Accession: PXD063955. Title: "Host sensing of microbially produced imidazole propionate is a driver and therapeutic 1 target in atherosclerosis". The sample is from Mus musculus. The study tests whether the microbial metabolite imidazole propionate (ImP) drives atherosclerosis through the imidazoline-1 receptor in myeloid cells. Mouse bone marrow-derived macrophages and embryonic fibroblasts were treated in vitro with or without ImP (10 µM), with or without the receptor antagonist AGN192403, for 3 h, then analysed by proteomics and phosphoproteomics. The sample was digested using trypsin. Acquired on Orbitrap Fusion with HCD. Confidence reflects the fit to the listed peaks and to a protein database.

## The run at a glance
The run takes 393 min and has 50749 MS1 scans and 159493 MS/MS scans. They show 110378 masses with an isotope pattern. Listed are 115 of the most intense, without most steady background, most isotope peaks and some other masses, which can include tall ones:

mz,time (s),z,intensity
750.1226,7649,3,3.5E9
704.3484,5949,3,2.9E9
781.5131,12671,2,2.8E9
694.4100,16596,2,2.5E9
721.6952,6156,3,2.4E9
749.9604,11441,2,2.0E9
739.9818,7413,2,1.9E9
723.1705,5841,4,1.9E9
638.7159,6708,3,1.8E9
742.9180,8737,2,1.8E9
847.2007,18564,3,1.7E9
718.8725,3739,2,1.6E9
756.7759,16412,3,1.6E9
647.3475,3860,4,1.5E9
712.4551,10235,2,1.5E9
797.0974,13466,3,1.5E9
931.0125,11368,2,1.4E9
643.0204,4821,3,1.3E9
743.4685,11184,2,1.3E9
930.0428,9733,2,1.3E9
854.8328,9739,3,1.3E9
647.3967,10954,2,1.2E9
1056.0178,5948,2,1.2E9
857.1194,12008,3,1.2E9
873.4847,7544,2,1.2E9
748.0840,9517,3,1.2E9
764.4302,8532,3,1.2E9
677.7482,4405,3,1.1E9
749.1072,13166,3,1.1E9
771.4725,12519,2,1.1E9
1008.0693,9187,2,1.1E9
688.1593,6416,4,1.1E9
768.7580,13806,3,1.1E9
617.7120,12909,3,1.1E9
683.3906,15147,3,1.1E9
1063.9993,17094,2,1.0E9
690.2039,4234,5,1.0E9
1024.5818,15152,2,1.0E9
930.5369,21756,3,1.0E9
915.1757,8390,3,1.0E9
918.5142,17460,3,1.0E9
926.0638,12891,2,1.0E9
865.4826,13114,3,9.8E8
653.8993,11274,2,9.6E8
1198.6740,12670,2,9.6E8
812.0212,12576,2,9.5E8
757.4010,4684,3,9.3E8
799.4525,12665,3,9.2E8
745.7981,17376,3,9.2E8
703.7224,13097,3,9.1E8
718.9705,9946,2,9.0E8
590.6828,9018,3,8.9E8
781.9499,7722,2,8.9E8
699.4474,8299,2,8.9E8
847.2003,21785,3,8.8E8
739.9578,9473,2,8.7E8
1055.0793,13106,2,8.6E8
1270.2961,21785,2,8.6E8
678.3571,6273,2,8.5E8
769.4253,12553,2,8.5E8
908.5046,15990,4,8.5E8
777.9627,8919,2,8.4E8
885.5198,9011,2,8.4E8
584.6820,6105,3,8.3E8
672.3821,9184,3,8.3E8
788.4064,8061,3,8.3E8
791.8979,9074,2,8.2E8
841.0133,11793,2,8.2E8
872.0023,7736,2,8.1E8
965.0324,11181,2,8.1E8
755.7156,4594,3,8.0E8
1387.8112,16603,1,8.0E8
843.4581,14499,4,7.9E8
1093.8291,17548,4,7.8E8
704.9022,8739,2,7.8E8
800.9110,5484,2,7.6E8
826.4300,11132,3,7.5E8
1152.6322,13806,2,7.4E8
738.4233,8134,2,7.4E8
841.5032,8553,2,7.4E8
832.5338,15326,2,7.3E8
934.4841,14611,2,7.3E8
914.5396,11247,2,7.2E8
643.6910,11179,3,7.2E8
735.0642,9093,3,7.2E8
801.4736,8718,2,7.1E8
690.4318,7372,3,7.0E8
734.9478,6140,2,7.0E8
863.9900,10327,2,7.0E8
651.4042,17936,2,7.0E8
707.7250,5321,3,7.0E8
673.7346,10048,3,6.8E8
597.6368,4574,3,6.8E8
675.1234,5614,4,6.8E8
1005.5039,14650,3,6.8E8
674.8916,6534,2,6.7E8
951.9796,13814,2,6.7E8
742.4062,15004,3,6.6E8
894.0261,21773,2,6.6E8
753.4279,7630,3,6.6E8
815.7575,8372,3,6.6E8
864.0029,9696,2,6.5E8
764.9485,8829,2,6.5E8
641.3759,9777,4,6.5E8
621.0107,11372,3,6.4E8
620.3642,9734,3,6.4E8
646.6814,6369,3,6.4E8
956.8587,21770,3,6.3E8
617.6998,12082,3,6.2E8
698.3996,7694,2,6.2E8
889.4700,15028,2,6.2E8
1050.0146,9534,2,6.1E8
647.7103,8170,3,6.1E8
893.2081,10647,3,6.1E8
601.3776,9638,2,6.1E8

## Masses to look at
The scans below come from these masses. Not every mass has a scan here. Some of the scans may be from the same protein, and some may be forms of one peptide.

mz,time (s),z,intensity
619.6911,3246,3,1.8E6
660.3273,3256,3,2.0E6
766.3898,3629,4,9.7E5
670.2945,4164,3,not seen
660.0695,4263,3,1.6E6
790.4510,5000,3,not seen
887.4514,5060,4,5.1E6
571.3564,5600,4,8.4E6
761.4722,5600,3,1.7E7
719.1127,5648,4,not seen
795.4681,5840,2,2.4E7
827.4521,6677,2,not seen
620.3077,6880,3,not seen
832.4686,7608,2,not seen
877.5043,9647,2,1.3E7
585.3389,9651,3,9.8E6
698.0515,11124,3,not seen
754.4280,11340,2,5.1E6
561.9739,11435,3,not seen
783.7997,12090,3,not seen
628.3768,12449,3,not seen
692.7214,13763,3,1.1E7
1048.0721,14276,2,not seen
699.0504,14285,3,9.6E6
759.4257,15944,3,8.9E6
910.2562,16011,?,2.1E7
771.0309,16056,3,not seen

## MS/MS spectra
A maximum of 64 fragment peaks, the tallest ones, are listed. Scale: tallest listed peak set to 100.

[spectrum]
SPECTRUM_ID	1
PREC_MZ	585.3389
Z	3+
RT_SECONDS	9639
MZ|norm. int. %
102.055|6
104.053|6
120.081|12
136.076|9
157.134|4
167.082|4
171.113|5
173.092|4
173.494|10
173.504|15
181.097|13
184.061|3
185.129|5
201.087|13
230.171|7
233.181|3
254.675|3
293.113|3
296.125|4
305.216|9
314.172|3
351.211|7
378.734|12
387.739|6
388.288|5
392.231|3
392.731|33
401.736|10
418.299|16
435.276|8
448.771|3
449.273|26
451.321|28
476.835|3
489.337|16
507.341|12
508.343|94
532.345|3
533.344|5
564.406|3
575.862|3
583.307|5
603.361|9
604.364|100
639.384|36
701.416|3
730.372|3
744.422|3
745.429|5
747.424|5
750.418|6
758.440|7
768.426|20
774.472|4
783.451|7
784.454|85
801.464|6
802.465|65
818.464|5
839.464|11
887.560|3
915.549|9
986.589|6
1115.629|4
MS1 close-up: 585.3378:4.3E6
Suggested sequence: (+304.21)-IADPTLAEMGK(+304.21) (0.99)
Assigned peaks: 102.06 -> immonium E; 104.05 -> immonium M; 157.13 -> internal LA-CO; 173.09 -> internal AE-CO; 185.13 -> internal LA; 201.09 -> internal AE; 254.68 -> y2++; 305.22 -> intact tag; 314.17 -> internal LAE; 418.30 -> b1; 451.32 -> y1; 489.34 -> b2; 508.34 -> y2; 604.36 -> b3; 639.38 -> y3; 701.42 -> b4; 750.42 -> y4-H2O; 768.43 -> y4; 774.47 -> a5; 784.45 -> b5-H2O; 802.47 -> b5; 839.46 -> y5; 887.56 -> a6; 915.55 -> b6; 986.59 -> b7; 1115.63 -> b8

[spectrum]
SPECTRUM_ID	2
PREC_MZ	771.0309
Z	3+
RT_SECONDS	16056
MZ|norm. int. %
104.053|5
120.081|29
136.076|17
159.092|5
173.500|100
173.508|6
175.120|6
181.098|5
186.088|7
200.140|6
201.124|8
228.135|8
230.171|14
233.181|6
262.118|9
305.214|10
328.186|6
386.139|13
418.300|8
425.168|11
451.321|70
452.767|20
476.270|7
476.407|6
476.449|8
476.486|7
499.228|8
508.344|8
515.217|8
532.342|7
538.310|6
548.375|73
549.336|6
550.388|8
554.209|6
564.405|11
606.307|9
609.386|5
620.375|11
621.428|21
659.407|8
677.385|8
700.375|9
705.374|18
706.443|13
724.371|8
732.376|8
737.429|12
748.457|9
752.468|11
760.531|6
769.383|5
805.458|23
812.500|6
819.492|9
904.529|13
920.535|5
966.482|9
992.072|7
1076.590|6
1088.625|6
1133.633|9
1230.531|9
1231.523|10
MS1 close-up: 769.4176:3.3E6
Suggested sequence: unknown

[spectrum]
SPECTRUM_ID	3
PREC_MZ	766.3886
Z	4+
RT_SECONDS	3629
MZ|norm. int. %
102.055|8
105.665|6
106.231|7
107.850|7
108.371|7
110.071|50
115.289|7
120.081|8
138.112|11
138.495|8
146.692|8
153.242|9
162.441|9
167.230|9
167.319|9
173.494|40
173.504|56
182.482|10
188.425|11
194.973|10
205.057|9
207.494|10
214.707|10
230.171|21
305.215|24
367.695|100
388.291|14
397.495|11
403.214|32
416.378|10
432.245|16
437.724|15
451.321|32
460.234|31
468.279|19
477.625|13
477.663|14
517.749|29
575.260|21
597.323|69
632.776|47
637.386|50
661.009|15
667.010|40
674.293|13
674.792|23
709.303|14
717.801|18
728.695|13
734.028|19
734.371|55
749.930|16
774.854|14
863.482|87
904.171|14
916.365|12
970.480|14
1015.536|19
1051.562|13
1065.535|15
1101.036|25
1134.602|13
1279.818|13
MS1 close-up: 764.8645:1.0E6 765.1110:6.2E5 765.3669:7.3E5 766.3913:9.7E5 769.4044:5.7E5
Suggested sequence: (+304.21)-YEHANDDDTSLK(+304.21)SDPEGEK(+304.21) (0.99)
Assigned peaks: 102.06 -> immonium E; 110.07 -> immonium H; 305.22 -> intact tag; 367.70 -> b3++; 403.21 -> b4++; 432.25 -> y5++; 451.32 -> y1; 460.23 -> b5++; 468.28 -> b1; 517.75 -> b6++; 575.26 -> b7++; 597.32 -> b2; 632.78 -> b8++; 637.39 -> y3; 674.29 -> b9-H2O++; 674.79 -> b9-NH3++; 734.03 -> b14+++; 863.48 -> y5; 1065.54 -> y7

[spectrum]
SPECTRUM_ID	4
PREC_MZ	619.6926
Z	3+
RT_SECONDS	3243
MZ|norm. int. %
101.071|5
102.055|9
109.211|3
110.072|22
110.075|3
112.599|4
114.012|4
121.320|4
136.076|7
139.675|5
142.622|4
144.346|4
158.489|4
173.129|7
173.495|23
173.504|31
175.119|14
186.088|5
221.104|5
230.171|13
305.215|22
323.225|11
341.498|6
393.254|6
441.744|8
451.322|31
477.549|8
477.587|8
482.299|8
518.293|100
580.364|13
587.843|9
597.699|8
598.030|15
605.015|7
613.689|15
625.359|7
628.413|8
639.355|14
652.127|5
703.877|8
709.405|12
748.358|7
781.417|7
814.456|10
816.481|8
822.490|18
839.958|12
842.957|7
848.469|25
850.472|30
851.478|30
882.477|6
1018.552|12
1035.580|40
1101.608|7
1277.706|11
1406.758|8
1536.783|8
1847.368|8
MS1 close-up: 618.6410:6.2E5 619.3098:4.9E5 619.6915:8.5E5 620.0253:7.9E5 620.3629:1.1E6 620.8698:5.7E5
Suggested sequence: (+304.21)-RLASTSDIEEK(+304.21) (0.70)
Assigned peaks: 102.06 -> immonium E; 305.22 -> intact tag; 323.23 -> b3++; 451.32 -> y1; 518.29 -> b7++; 580.36 -> y2; 613.69 -> precursor-H2O+++; 628.41 -> b3-NH3; 639.36 -> b9++; 703.88 -> b10++; 709.41 -> y3; 816.48 -> b5-NH3; 822.49 -> y4; 1018.55 -> b7-NH3; 1035.58 -> b7; 1277.71 -> b9; 1406.76 -> b10

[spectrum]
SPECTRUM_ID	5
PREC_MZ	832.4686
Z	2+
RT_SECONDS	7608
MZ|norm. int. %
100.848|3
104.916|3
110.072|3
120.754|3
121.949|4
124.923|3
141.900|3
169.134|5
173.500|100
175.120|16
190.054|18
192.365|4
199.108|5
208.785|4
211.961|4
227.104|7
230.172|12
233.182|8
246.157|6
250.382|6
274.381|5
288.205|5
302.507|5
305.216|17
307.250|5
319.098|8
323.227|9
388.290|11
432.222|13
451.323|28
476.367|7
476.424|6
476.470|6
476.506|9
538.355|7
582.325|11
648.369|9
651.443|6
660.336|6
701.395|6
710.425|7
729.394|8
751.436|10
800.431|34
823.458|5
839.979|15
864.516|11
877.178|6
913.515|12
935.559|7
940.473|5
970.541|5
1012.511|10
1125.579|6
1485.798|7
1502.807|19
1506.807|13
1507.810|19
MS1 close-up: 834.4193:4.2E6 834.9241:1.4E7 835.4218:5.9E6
Suggested sequence: (+304.21)-GGYFALGNEK(+304.21) (0.99)
Assigned peaks: 305.22 -> intact tag; 451.32 -> y1; 582.33 -> b3; 701.40 -> a4; 729.39 -> b4; 751.44 -> y4; 800.43 -> b5; 864.52 -> y5; 913.52 -> b6; 935.56 -> y6; 970.54 -> b7

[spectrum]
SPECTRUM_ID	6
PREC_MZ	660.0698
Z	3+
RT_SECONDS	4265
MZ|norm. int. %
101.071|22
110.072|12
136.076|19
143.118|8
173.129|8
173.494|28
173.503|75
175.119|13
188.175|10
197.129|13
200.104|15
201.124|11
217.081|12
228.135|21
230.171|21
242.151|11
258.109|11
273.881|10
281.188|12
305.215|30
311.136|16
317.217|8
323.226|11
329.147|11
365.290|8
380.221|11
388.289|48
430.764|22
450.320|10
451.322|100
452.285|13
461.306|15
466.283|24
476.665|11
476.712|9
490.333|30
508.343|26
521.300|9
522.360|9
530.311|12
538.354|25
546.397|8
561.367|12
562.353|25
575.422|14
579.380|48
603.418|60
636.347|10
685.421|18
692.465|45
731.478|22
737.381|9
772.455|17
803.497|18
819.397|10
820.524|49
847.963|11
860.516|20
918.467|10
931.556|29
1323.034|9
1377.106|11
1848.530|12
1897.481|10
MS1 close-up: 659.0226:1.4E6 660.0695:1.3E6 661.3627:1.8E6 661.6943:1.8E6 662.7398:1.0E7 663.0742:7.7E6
Suggested sequence: K(+304.21)GIQEAQVQLQK(+304.21) (0.98)
Assigned peaks: 101.07 -> immonium Q; 200.10 -> internal AQ; 228.14 -> internal QV; 242.15 -> internal IQ; 258.11 -> internal QE; 305.22 -> intact tag; 311.14 -> internal QEA-H2O; 329.15 -> internal QEA; 430.76 -> b5++; 451.32 -> y1; 466.28 -> b6++; 490.33 -> b2; 530.31 -> b7++; 561.37 -> y2-H2O; 562.35 -> y2-NH3; 575.42 -> a3; 579.38 -> y2; 603.42 -> b3; 692.47 -> y3; 731.48 -> b4; 803.50 -> y4-NH3; 820.52 -> y4; 860.52 -> b5; 931.56 -> b6

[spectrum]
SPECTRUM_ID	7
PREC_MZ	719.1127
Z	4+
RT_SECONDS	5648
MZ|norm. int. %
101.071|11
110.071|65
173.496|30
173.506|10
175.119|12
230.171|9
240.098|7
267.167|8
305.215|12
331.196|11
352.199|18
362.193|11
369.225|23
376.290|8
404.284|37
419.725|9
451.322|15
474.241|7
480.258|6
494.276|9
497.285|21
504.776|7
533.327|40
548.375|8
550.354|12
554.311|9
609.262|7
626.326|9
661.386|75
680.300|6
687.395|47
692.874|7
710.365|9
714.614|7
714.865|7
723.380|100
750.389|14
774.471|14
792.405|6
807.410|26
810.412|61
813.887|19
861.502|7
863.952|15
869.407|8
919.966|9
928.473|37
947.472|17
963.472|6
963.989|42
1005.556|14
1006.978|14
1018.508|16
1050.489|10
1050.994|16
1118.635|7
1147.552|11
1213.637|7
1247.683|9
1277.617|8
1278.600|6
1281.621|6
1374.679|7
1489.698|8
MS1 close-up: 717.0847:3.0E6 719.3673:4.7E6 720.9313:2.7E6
Suggested sequence: (+304.21)-VEQLSSGLEHDNLEAHSPEQPPR (0.99)
Assigned peaks: 101.07 -> immonium Q; 110.07 -> immonium H; 175.12 -> y1; 305.22 -> intact tag; 352.20 -> y3-NH3; 362.19 -> y6++; 369.23 -> y3; 376.29 -> a1; 404.28 -> b1; 474.24 -> y8++; 480.26 -> y4-NH3; 497.29 -> y4; 533.33 -> b2; 626.33 -> y5; 661.39 -> b3; 692.87 -> b10++; 714.61 -> precursor-H2O++++; 714.87 -> precursor-NH3++++; 723.38 -> y6; 750.39 -> b11++; 774.47 -> b4; 792.41 -> y7-H2O; 807.41 -> b12++; 810.41 -> y7; 813.89 -> y14++; 861.50 -> b5; 863.95 -> b13++; 869.41 -> y15-H2O++; 919.97 -> b14-NH3++; 928.47 -> b14++; 947.47 -> y8; 963.99 -> b15++; 1005.56 -> b7; 1006.98 -> y18++; 1018.51 -> y9; 1050.49 -> y19++; 1050.99 -> y19++ M+1; 1118.64 -> b8; 1147.55 -> y10; 1247.68 -> b9; 1374.68 -> y12; 1489.70 -> y13

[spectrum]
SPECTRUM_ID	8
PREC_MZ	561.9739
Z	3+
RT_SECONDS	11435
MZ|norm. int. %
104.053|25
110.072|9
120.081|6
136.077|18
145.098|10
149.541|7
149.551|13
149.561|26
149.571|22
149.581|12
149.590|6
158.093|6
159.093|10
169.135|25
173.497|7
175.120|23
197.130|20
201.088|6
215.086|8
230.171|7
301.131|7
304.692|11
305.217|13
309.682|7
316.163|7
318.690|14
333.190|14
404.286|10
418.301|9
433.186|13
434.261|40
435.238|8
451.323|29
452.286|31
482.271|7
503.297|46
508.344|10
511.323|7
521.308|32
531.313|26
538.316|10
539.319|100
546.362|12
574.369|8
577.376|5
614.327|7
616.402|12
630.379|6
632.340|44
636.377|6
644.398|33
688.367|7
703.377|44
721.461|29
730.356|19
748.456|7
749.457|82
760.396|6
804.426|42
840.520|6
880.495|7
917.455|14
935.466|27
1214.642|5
Suggested sequence: (+304.21)-FSPLMTAEGLGTR (0.99)
Assigned peaks: 104.05 -> immonium M; 120.08 -> immonium F; 158.09 -> y1-NH3; 175.12 -> y1; 201.09 -> internal AE; 305.22 -> intact tag; 316.16 -> y3-NH3; 333.19 -> y3; 452.29 -> b1; 503.30 -> y5; 511.32 -> a2; 521.31 -> b2-H2O; 539.32 -> b2; 614.33 -> y6-H2O; 632.34 -> y6; 636.38 -> b3; 703.38 -> y7; 721.46 -> a4; 749.46 -> b4; 804.43 -> y8; 880.50 -> b5; 917.46 -> y9-H2O; 935.47 -> y9

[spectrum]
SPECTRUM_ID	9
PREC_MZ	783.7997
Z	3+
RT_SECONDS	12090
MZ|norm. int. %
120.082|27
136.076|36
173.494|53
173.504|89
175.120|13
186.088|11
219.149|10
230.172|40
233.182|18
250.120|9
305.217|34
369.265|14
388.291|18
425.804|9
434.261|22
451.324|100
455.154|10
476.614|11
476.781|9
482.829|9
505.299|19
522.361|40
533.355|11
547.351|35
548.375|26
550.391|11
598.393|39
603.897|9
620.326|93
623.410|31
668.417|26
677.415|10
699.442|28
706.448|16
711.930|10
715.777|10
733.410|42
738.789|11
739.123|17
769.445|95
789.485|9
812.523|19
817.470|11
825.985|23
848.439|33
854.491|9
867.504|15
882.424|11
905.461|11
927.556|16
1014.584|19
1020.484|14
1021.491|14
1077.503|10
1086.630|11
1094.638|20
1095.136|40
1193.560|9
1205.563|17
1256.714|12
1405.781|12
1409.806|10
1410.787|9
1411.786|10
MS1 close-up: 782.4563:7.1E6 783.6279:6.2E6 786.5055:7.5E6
Suggested sequence: (+304.21)-K(+304.21)LNELESDLTFK(+304.21) (0.99)
Assigned peaks: 120.08 -> immonium F; 305.22 -> intact tag; 369.27 -> b1++; 425.80 -> b2++; 451.32 -> y1; 482.83 -> b3++; 547.35 -> b4++; 598.39 -> y2; 603.90 -> b5++; 668.42 -> b6++; 699.44 -> y3; 711.93 -> b7++; 769.45 -> b8++; 812.52 -> y4; 817.47 -> b9-NH3++; 825.99 -> b9++; 867.50 -> b10-H2O++; 927.56 -> y5; 1014.58 -> y6; 1256.71 -> y8

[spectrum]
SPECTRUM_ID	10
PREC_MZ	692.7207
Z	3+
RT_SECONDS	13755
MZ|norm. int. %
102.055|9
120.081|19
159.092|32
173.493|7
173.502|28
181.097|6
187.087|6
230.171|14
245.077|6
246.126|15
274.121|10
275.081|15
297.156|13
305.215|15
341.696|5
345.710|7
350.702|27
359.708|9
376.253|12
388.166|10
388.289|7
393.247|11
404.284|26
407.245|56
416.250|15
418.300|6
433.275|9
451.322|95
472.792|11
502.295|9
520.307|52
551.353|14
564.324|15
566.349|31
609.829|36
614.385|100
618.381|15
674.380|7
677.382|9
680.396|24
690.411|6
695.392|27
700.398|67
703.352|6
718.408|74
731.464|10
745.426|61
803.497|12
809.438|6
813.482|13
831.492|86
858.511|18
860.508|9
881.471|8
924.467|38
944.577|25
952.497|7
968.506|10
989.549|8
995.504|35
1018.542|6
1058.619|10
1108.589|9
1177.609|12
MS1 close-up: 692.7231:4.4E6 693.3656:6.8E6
Suggested sequence: (+304.21)-AGSPTLLNC(+57.02)LMYK(+304.21) (0.99)
Assigned peaks: 246.13 -> internal C(+57.02)L-CO; 274.12 -> internal C(+57.02)L; 275.08 -> internal NC(+57.02); 305.22 -> intact tag; 376.25 -> b1; 388.17 -> internal LNC(+57.02); 433.28 -> b2; 451.32 -> y1; 502.30 -> b3-H2O; 520.31 -> b3; 614.39 -> y2; 690.41 -> a5; 700.40 -> b5-H2O; 718.41 -> b5; 745.43 -> y3; 803.50 -> a6; 813.48 -> b6-H2O; 831.49 -> b6; 858.51 -> y4; 944.58 -> b7; 1018.54 -> y5; 1058.62 -> b8
Apparently also in the isolation window: (+304.21)-VFEEDALSWEDK(+304.21), charge 3, m/z 692.70; its peaks: 551.35 -> b2; 566.35 -> y2; 680.40 -> b3; 695.39 -> y3; 809.44 -> b4; 881.47 -> y4; 924.47 -> b5; 968.51 -> y5; 995.50 -> b6; 1108.59 -> b7

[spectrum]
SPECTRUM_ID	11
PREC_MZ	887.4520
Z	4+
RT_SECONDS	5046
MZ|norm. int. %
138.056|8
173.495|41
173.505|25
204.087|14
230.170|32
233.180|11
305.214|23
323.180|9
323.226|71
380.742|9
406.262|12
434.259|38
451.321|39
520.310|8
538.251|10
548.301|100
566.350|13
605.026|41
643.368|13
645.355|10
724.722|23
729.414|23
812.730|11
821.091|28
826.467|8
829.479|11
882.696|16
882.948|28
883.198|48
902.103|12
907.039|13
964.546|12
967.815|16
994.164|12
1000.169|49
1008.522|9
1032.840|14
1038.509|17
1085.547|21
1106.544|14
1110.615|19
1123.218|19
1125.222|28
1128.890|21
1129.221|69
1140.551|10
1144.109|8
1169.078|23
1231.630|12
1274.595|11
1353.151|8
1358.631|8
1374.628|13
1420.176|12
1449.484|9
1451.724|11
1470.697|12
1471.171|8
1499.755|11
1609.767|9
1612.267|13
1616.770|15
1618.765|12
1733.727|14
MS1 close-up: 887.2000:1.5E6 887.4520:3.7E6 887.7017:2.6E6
Suggested sequence: (+304.21)-ENPPVEDSSDEDDK(+304.21)RNPGNLYDK(+304.21) at M+1 (0.99)
Assigned peaks: 305.21 -> intact tag; 406.26 -> a1; 434.26 -> b1; 451.32 -> y1; 520.31 -> a2; 538.25 -> internal PPVED; 548.30 -> b2; 566.35 -> y2; 605.03 -> y10+++; 643.37 -> y11+++; 645.36 -> b3; 724.72 -> y13+++; 729.41 -> y3; 812.73 -> b16+++; 821.09 -> y16+++; 882.70 -> precursor-H2O++++; 882.95 -> precursor-NH3++++; 883.20 -> precursor-NH3++++ M+1; 902.10 -> b19+++; 907.04 -> y10++; 964.55 -> y11++; 967.82 -> y20+++; 994.16 -> b21+++; 1000.17 -> y21+++; 1085.55 -> b7; 1110.62 -> y7; 1144.11 -> y14++; 1353.15 -> y18++; 1374.63 -> b10; 1499.76 -> y21++; 1733.73 -> b13

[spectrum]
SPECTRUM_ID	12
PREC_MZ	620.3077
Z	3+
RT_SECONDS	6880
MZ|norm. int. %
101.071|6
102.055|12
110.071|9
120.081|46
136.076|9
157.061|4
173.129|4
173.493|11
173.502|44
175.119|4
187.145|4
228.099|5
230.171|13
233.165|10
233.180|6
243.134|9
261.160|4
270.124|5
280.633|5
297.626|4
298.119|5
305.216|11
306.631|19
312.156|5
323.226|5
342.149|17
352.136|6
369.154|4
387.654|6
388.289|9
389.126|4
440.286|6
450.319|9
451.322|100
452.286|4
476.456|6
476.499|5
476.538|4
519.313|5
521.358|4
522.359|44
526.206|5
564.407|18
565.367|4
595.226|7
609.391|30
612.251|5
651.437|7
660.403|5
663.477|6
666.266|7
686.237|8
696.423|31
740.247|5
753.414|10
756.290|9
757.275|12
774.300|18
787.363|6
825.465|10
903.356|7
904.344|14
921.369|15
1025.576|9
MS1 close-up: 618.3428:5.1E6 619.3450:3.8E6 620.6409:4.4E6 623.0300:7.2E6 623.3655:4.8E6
Suggested sequence: QWNNC(+57.02)AFLESSAK(+304.21) (0.99)
Assigned peaks: 101.07 -> a1; 102.06 -> immonium E; 120.08 -> immonium F; 233.17 -> internal FL-CO; 243.13 -> internal LE; 261.16 -> internal FL; 298.12 -> b2-NH3; 305.22 -> intact tag; 389.13 -> internal NNC(+57.02); 451.32 -> y1; 522.36 -> y2; 526.21 -> b4-NH3; 609.39 -> y3; 686.24 -> b5-NH3; 696.42 -> y4; 756.29 -> b6-H2O; 757.28 -> b6-NH3; 774.30 -> b6; 825.47 -> y5; 903.36 -> b7-H2O; 904.34 -> b7-NH3; 921.37 -> b7

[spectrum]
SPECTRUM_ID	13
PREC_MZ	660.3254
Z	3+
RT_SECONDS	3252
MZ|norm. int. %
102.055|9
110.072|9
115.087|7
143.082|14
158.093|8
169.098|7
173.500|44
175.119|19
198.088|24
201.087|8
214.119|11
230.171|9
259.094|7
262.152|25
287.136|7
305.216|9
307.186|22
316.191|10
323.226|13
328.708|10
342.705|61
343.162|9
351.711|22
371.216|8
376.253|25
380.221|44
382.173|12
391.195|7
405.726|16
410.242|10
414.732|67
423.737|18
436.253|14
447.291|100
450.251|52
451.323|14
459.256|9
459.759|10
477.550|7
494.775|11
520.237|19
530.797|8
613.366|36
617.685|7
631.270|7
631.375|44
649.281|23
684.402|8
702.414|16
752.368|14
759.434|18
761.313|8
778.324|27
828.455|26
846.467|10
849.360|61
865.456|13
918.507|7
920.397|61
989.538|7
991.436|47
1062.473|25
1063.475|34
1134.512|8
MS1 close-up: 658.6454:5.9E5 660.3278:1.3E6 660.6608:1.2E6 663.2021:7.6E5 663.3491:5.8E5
Suggested sequence: (+304.21)-AAPSAGSAAAAAEEEESR (0.99)
Assigned peaks: 102.06 -> immonium E; 115.09 -> internal AA-CO; 143.08 -> internal AA; 158.09 -> y1-NH3; 169.10 -> internal AP; 175.12 -> y1; 201.09 -> internal AE; 214.12 -> internal AAA; 259.09 -> internal EE; 262.15 -> y2; 287.14 -> internal AGSA; 305.22 -> intact tag; 343.16 -> internal AAAE; 376.25 -> b1; 391.20 -> y3; 447.29 -> b2; 520.24 -> y4; 613.37 -> b4-H2O; 631.27 -> y5-H2O; 631.38 -> b4; 649.28 -> y5; 684.40 -> b5-H2O; 702.41 -> b5; 759.43 -> b6; 778.32 -> y6; 828.46 -> b7-H2O; 846.47 -> b7; 849.36 -> y7; 920.40 -> y8; 991.44 -> y9; 1062.47 -> y10

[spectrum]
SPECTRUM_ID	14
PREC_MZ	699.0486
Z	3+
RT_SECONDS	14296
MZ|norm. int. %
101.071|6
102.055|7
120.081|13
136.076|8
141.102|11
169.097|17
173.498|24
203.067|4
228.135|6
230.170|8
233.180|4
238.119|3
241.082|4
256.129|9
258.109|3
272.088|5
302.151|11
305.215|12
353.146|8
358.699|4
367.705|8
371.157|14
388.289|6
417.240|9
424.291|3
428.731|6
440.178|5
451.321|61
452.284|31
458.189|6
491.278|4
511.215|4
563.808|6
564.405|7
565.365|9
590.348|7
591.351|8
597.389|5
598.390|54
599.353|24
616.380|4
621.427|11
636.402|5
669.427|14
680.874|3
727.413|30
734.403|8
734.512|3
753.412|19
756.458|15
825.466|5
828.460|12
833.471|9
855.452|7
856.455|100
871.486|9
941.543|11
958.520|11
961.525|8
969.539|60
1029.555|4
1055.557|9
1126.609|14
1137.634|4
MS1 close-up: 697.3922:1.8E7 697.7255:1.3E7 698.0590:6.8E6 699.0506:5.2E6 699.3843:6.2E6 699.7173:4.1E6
Suggested sequence: (+304.21)-FFQELPASDSAFK(+304.21) (0.99)
Assigned peaks: 101.07 -> immonium Q; 102.06 -> immonium E; 120.08 -> immonium F; 141.10 -> internal PA-CO; 169.10 -> internal PA; 203.07 -> internal SD; 238.12 -> internal PAS-H2O; 256.13 -> internal PAS; 258.11 -> internal QE; 305.22 -> intact tag; 371.16 -> internal PASD; 424.29 -> a1; 451.32 -> y1; 452.28 -> b1; 458.19 -> internal PASDS; 563.81 -> y8++; 598.39 -> y2; 599.35 -> b2; 669.43 -> y3; 727.41 -> b3; 756.46 -> y4; 828.46 -> a4; 856.46 -> b4; 871.49 -> y5; 941.54 -> a5; 958.52 -> y6; 969.54 -> b5; 1029.56 -> y7; 1126.61 -> y8; 1137.63 -> b7

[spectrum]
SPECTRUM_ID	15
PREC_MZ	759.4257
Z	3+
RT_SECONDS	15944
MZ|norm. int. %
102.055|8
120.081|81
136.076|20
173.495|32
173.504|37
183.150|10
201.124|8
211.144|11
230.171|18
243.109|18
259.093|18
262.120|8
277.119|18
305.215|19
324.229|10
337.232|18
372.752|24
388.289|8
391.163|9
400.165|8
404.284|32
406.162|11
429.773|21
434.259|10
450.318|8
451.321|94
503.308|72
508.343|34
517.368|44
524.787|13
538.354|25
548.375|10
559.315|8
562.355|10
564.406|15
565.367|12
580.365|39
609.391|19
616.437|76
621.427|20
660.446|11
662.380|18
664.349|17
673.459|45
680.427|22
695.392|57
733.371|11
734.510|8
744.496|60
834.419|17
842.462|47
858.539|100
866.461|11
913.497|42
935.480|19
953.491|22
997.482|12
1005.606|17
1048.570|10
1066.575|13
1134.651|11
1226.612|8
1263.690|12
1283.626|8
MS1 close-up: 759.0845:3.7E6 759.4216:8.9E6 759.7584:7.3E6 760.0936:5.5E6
Suggested sequence: (+304.21)-FLDEGSLC(+57.02)GLSIAASK(+304.21) (0.90)
Assigned peaks: 102.06 -> immonium E; 120.08 -> immonium F; 305.22 -> intact tag; 451.32 -> y1; 538.35 -> y2; 565.37 -> b2; 609.39 -> y3; 662.38 -> y10++; 680.43 -> y4; 866.46 -> b5; 935.48 -> b6-H2O; 953.49 -> b6; 1048.57 -> b7-H2O; 1066.58 -> b7; 1226.61 -> b8; 1283.63 -> b9
Apparently also in the isolation window: (+304.21)-VLVGANFEEVAFDEK(+304.21), charge 3, m/z 759.09; its peaks: 517.37 -> b2; 580.37 -> y2; 616.44 -> b3; 673.46 -> b4; 695.39 -> y3; 744.50 -> b5; 842.46 -> y4; 858.54 -> b6; 913.50 -> y5; 1005.61 -> b7; 1134.65 -> b8; 1263.69 -> b9

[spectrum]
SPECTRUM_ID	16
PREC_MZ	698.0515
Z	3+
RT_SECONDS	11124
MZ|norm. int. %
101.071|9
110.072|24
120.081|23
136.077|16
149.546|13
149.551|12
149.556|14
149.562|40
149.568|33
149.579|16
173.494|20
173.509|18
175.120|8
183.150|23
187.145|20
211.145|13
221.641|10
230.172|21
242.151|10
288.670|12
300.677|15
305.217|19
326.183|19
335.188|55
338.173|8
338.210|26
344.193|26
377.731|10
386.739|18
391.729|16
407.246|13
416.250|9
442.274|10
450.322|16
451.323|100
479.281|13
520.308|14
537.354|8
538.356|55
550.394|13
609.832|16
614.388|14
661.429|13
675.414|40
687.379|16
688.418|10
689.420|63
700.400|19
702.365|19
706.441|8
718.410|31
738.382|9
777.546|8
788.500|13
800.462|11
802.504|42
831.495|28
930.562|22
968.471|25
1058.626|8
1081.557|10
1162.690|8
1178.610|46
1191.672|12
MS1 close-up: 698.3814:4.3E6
Against scan 10, the neutral mass is about 15.99 Da heavier. The peaks in common include that scan's b3, b5, b6, b8, y1 and y2.
Suggested sequence: (+304.21)-AGSPTLLNC(+57.02)LM(+15.99)YK(+304.21) (0.99)
Assigned peaks: 136.08 -> immonium Y; 305.22 -> intact tag; 451.32 -> y1; 520.31 -> b3; 614.39 -> y2; 700.40 -> b5-H2O; 718.41 -> b5; 831.50 -> b6; 1058.63 -> b8
Apparently also in the isolation window: (+304.21)-SSPLIQFNLLHSK(+304.21), charge 3, m/z 698.09; its peaks: 479.28 -> b2; 538.36 -> y2; 675.41 -> y3; 689.42 -> b4; 788.50 -> y4; 802.50 -> b5; 930.56 -> b6; 1191.67 -> b8

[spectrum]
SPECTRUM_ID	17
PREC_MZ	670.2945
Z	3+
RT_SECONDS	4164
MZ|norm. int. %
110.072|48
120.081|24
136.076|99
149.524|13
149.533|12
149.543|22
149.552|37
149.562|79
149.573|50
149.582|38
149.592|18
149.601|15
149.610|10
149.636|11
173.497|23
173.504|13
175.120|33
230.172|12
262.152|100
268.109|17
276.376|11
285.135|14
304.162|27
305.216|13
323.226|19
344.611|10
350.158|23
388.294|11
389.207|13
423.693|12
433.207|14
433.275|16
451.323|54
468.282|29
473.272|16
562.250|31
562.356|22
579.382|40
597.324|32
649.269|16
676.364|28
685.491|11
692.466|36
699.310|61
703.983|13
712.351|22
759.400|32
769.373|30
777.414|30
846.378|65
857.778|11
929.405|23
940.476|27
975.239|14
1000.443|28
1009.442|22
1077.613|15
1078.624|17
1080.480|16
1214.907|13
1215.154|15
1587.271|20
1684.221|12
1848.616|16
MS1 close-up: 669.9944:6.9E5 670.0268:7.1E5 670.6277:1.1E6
Suggested sequence: (+304.21)-YEN(+0.98)GC(+57.02)AYFHEEER (0.99)
Assigned peaks: 110.07 -> immonium H; 120.08 -> immonium F; 136.08 -> immonium Y; 175.12 -> y1; 304.16 -> y2; 305.22 -> intact tag; 350.16 -> y5++; 423.69 -> y6++; 433.21 -> y3; 468.28 -> b1; 562.25 -> y4; 597.32 -> b2; 649.27 -> y10++; 699.31 -> y5; 712.35 -> b3; 769.37 -> b4; 846.38 -> y6; 929.41 -> b5; 1000.44 -> b6; 1009.44 -> y7; 1080.48 -> y8

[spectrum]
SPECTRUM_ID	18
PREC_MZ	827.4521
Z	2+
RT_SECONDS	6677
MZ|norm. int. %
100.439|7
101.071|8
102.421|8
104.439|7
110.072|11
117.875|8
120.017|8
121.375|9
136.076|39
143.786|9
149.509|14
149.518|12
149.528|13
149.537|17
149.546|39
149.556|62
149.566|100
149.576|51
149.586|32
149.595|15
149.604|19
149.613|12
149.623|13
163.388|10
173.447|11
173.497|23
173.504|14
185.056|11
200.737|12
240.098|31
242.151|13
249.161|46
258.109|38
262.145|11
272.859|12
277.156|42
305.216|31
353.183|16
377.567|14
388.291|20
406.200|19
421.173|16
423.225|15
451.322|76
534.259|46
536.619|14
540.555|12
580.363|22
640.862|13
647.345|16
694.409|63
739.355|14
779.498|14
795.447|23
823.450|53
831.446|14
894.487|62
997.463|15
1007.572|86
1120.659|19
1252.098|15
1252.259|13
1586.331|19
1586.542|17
Suggested sequence: LYEQILAENEK(+304.21) (0.99)
Assigned peaks: 101.07 -> immonium Q; 136.08 -> immonium Y; 249.16 -> a2; 277.16 -> b2; 305.22 -> intact tag; 406.20 -> b3; 421.17 -> internal YEQ; 451.32 -> y1; 534.26 -> b4; 580.36 -> y2; 647.35 -> b5; 694.41 -> y3; 823.45 -> y4; 894.49 -> y5; 1007.57 -> y6; 1120.66 -> y7

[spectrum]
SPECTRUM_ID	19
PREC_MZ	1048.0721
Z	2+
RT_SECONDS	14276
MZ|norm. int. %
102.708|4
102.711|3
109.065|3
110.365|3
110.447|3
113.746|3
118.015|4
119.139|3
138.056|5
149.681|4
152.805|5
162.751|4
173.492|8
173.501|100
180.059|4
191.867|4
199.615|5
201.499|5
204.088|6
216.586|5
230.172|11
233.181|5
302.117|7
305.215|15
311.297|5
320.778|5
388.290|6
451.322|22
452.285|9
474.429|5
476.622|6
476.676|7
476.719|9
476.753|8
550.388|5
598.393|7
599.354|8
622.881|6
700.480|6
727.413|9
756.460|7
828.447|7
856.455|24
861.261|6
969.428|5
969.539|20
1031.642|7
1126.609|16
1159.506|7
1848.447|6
The same neutral mass as scan 14, at another charge and at about the same time. Shared peaks include scan 14's b2, b3, b4, b5, y1, y2, y4 and y8.
Suggested sequence: (+304.21)-FFQELPASDSAFK(+304.21) (0.99)
Assigned peaks: 305.22 -> intact tag; 451.32 -> y1; 452.29 -> b1; 598.39 -> y2; 599.35 -> b2; 727.41 -> b3; 756.46 -> y4; 856.46 -> b4; 969.54 -> b5; 1126.61 -> y8

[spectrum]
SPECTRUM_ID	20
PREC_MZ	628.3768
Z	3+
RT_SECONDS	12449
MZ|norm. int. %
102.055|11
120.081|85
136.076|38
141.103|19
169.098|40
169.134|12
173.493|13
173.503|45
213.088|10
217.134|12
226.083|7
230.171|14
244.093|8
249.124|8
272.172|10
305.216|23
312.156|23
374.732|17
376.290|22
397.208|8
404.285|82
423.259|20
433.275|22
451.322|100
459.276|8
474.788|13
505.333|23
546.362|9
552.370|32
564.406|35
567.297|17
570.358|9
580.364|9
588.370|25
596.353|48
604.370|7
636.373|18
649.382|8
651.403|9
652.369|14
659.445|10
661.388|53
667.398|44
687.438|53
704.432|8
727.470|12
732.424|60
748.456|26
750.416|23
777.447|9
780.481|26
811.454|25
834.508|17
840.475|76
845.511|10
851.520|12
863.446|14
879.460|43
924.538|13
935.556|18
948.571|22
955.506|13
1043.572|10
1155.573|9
Suggested sequence: (+304.21)-VPSVFTPAIDTK(+304.21) (0.99)
Assigned peaks: 120.08 -> immonium F; 305.22 -> intact tag; 376.29 -> a1; 397.21 -> internal PAID; 404.29 -> b1; 451.32 -> y1; 474.79 -> y6++; 552.37 -> y2; 570.36 -> b3-H2O; 588.37 -> b3; 649.38 -> y3-H2O; 659.45 -> a4; 667.40 -> y3; 687.44 -> b4; 780.48 -> y4; 834.51 -> b5; 851.52 -> y5; 935.56 -> b6; 948.57 -> y6

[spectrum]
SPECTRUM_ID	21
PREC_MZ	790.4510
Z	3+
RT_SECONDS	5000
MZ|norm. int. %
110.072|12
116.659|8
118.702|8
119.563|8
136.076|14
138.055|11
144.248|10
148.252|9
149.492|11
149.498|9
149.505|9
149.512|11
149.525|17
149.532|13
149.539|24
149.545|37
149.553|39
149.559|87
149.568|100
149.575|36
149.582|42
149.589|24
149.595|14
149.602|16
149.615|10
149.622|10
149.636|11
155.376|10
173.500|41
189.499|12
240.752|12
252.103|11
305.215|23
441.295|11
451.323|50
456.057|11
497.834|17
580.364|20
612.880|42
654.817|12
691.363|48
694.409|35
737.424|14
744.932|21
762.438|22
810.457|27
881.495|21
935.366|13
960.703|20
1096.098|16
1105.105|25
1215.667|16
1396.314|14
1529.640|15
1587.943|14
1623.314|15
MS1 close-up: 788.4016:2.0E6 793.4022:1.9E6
Suggested sequence: (+304.21)-K(+304.21)GSITEYTATEEK(+304.21) (0.99)
Assigned peaks: 136.08 -> immonium Y; 305.22 -> intact tag; 441.30 -> b3++; 451.32 -> y1; 497.83 -> b4++; 580.36 -> y2; 612.88 -> b6++; 694.41 -> b7++; 744.93 -> b8++; 810.46 -> y4; 881.50 -> y5

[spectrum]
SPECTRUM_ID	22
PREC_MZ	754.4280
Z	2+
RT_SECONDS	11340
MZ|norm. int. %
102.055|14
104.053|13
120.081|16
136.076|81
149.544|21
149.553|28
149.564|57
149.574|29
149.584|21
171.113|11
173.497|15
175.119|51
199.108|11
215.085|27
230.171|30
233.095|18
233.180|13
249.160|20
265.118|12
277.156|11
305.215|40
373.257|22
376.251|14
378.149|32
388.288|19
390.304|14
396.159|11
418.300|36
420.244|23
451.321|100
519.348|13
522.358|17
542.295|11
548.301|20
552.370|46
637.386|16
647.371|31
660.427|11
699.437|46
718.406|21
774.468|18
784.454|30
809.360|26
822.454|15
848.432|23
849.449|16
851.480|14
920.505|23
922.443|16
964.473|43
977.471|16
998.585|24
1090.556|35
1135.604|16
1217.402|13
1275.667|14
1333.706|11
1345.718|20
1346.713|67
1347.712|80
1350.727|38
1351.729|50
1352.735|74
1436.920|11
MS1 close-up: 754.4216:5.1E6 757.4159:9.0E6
Suggested sequence: (+304.21)-LLENMTEVVR (0.90)
Assigned peaks: 102.06 -> immonium E; 104.05 -> immonium M; 175.12 -> y1; 305.22 -> intact tag; 373.26 -> y3; 390.30 -> a1; 418.30 -> b1; 660.43 -> b3; 774.47 -> b4; 848.43 -> y7; 977.47 -> y8; 1090.56 -> y9; 1135.60 -> b7

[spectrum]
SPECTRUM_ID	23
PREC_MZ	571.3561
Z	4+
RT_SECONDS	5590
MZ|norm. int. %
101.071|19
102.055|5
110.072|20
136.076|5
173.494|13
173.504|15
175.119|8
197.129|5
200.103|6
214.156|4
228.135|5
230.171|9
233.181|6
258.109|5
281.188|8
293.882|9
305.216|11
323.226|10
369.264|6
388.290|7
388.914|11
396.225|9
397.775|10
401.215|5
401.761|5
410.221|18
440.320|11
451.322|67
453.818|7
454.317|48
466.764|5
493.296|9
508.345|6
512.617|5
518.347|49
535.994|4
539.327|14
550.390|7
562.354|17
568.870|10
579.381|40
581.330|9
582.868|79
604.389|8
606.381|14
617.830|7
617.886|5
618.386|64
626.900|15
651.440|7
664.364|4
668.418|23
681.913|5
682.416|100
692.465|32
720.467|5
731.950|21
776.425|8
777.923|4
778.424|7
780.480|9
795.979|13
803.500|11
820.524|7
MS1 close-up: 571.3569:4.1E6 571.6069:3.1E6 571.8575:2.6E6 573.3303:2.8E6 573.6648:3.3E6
Relative to scan 6, this peptide measures about 304.21 Da heavier. Recurring here: that scan's y1, y2, y3 and y4. Moved by the same mass, divided by the ion's charge: that scan's b5++ to 582.87, b6++ to 618.39, b7++ to 682.42.
Suggested sequence: (+304.21)-K(+304.21)GIQEAQVQLQK(+304.21) (0.99)
Assigned peaks: 101.07 -> immonium Q; 102.06 -> immonium E; 200.10 -> internal AQ; 228.14 -> internal QV; 258.11 -> internal QE; 305.22 -> intact tag; 369.26 -> b1++; 397.78 -> b2++; 451.32 -> y1; 454.32 -> b3++; 518.35 -> b4++; 562.35 -> y2-NH3; 579.38 -> y2; 582.87 -> b5++; 618.39 -> b6++; 682.42 -> b7++; 692.47 -> y3; 731.95 -> b8++; 795.98 -> b9++; 803.50 -> y4-NH3; 820.52 -> y4

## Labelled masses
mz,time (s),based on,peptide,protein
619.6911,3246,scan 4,(+304.21)-RLASTSDIEEK(+304.21) (uncertain),"Ppp1r12a, if the peptide is right"
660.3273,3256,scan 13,(+304.21)-AAPSAGSAAAAAEEEESR,Utp18
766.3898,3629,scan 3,(+304.21)-YEHANDDDTSLK(+304.21)SDPEGEK(+304.21),Pdxdc1
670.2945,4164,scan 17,(+304.21)-YEN(+0.98)GC(+57.02)AYFHEEER,Pdxdc1
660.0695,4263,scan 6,K(+304.21)GIQEAQVQLQK(+304.21),Pdxdc1
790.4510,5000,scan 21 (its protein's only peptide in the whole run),(+304.21)-K(+304.21)GSITEYTATEEK(+304.21),Bnip2 (rests on one peptide)
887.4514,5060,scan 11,(+304.21)-ENPPVEDSSDEDDK(+304.21)RNPGNLYDK(+304.21) at M+1,Stt3b
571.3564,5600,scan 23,(+304.21)-K(+304.21)GIQEAQVQLQK(+304.21),Pdxdc1
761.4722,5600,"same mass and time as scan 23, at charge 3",(+304.21)-K(+304.21)GIQEAQVQLQK(+304.21),Pdxdc1
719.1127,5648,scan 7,(+304.21)-VEQLSSGLEHDNLEAHSPEQPPR,Pdxdc1
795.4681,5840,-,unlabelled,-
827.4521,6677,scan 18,LYEQILAENEK(+304.21),Ppp1r12a
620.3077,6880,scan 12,QWNNC(+57.02)AFLESSAK(+304.21),Rap1b
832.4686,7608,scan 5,(+304.21)-GGYFALGNEK(+304.21),Utp18
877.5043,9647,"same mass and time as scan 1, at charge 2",(+304.21)-IADPTLAEMGK(+304.21),Pdxdc1
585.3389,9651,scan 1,(+304.21)-IADPTLAEMGK(+304.21),Pdxdc1
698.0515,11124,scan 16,(+304.21)-AGSPTLLNC(+57.02)LM(+15.99)YK(+304.21),Stt3b
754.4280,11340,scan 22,(+304.21)-LLENMTEVVR,Pdxdc1
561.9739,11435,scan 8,(+304.21)-FSPLMTAEGLGTR,Pdxdc1
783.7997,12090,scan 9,(+304.21)-K(+304.21)LNELESDLTFK(+304.21),Pdxdc1
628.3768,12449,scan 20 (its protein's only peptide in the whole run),(+304.21)-VPSVFTPAIDTK(+304.21),Ctu2 (rests on one peptide)
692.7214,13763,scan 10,(+304.21)-AGSPTLLNC(+57.02)LMYK(+304.21),Stt3b
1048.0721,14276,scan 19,(+304.21)-FFQELPASDSAFK(+304.21),Pdxdc1
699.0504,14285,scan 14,(+304.21)-FFQELPASDSAFK(+304.21),Pdxdc1
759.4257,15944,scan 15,(+304.21)-FLDEGSLC(+57.02)GLSIAASK(+304.21),Utp18
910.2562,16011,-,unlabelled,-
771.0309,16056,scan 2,unlabelled,-

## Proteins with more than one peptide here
- Scans 1, 3, 6, 7, 8, 9, 14, 17, 19, 22 and 23: 9 peptides of Pyridoxal-dependent decarboxylase domain-containing protein 1 (Pdxdc1, Q99K01). These scans cover residues 8-18, 131-143, 394-406, 459-471, 525-543, 551-562, 605-626 and 732-754 of its 787 residues.
- Scans 5, 13 and 15: 3 peptides of U3 small nucleolar RNA-associated protein 18 homolog (Utp18, Q5SSI6). These scans cover residues 48-65, 416-431 and 529-538 of its 552 residues.
- Scans 10, 11 and 16: 2 peptides of Dolichyl-diphosphooligosaccharide--protein glycosyltransferase subunit STT3B (Stt3b, Q3TDQ1). These scans cover residues 488-510 and 704-716 of its 823 residues.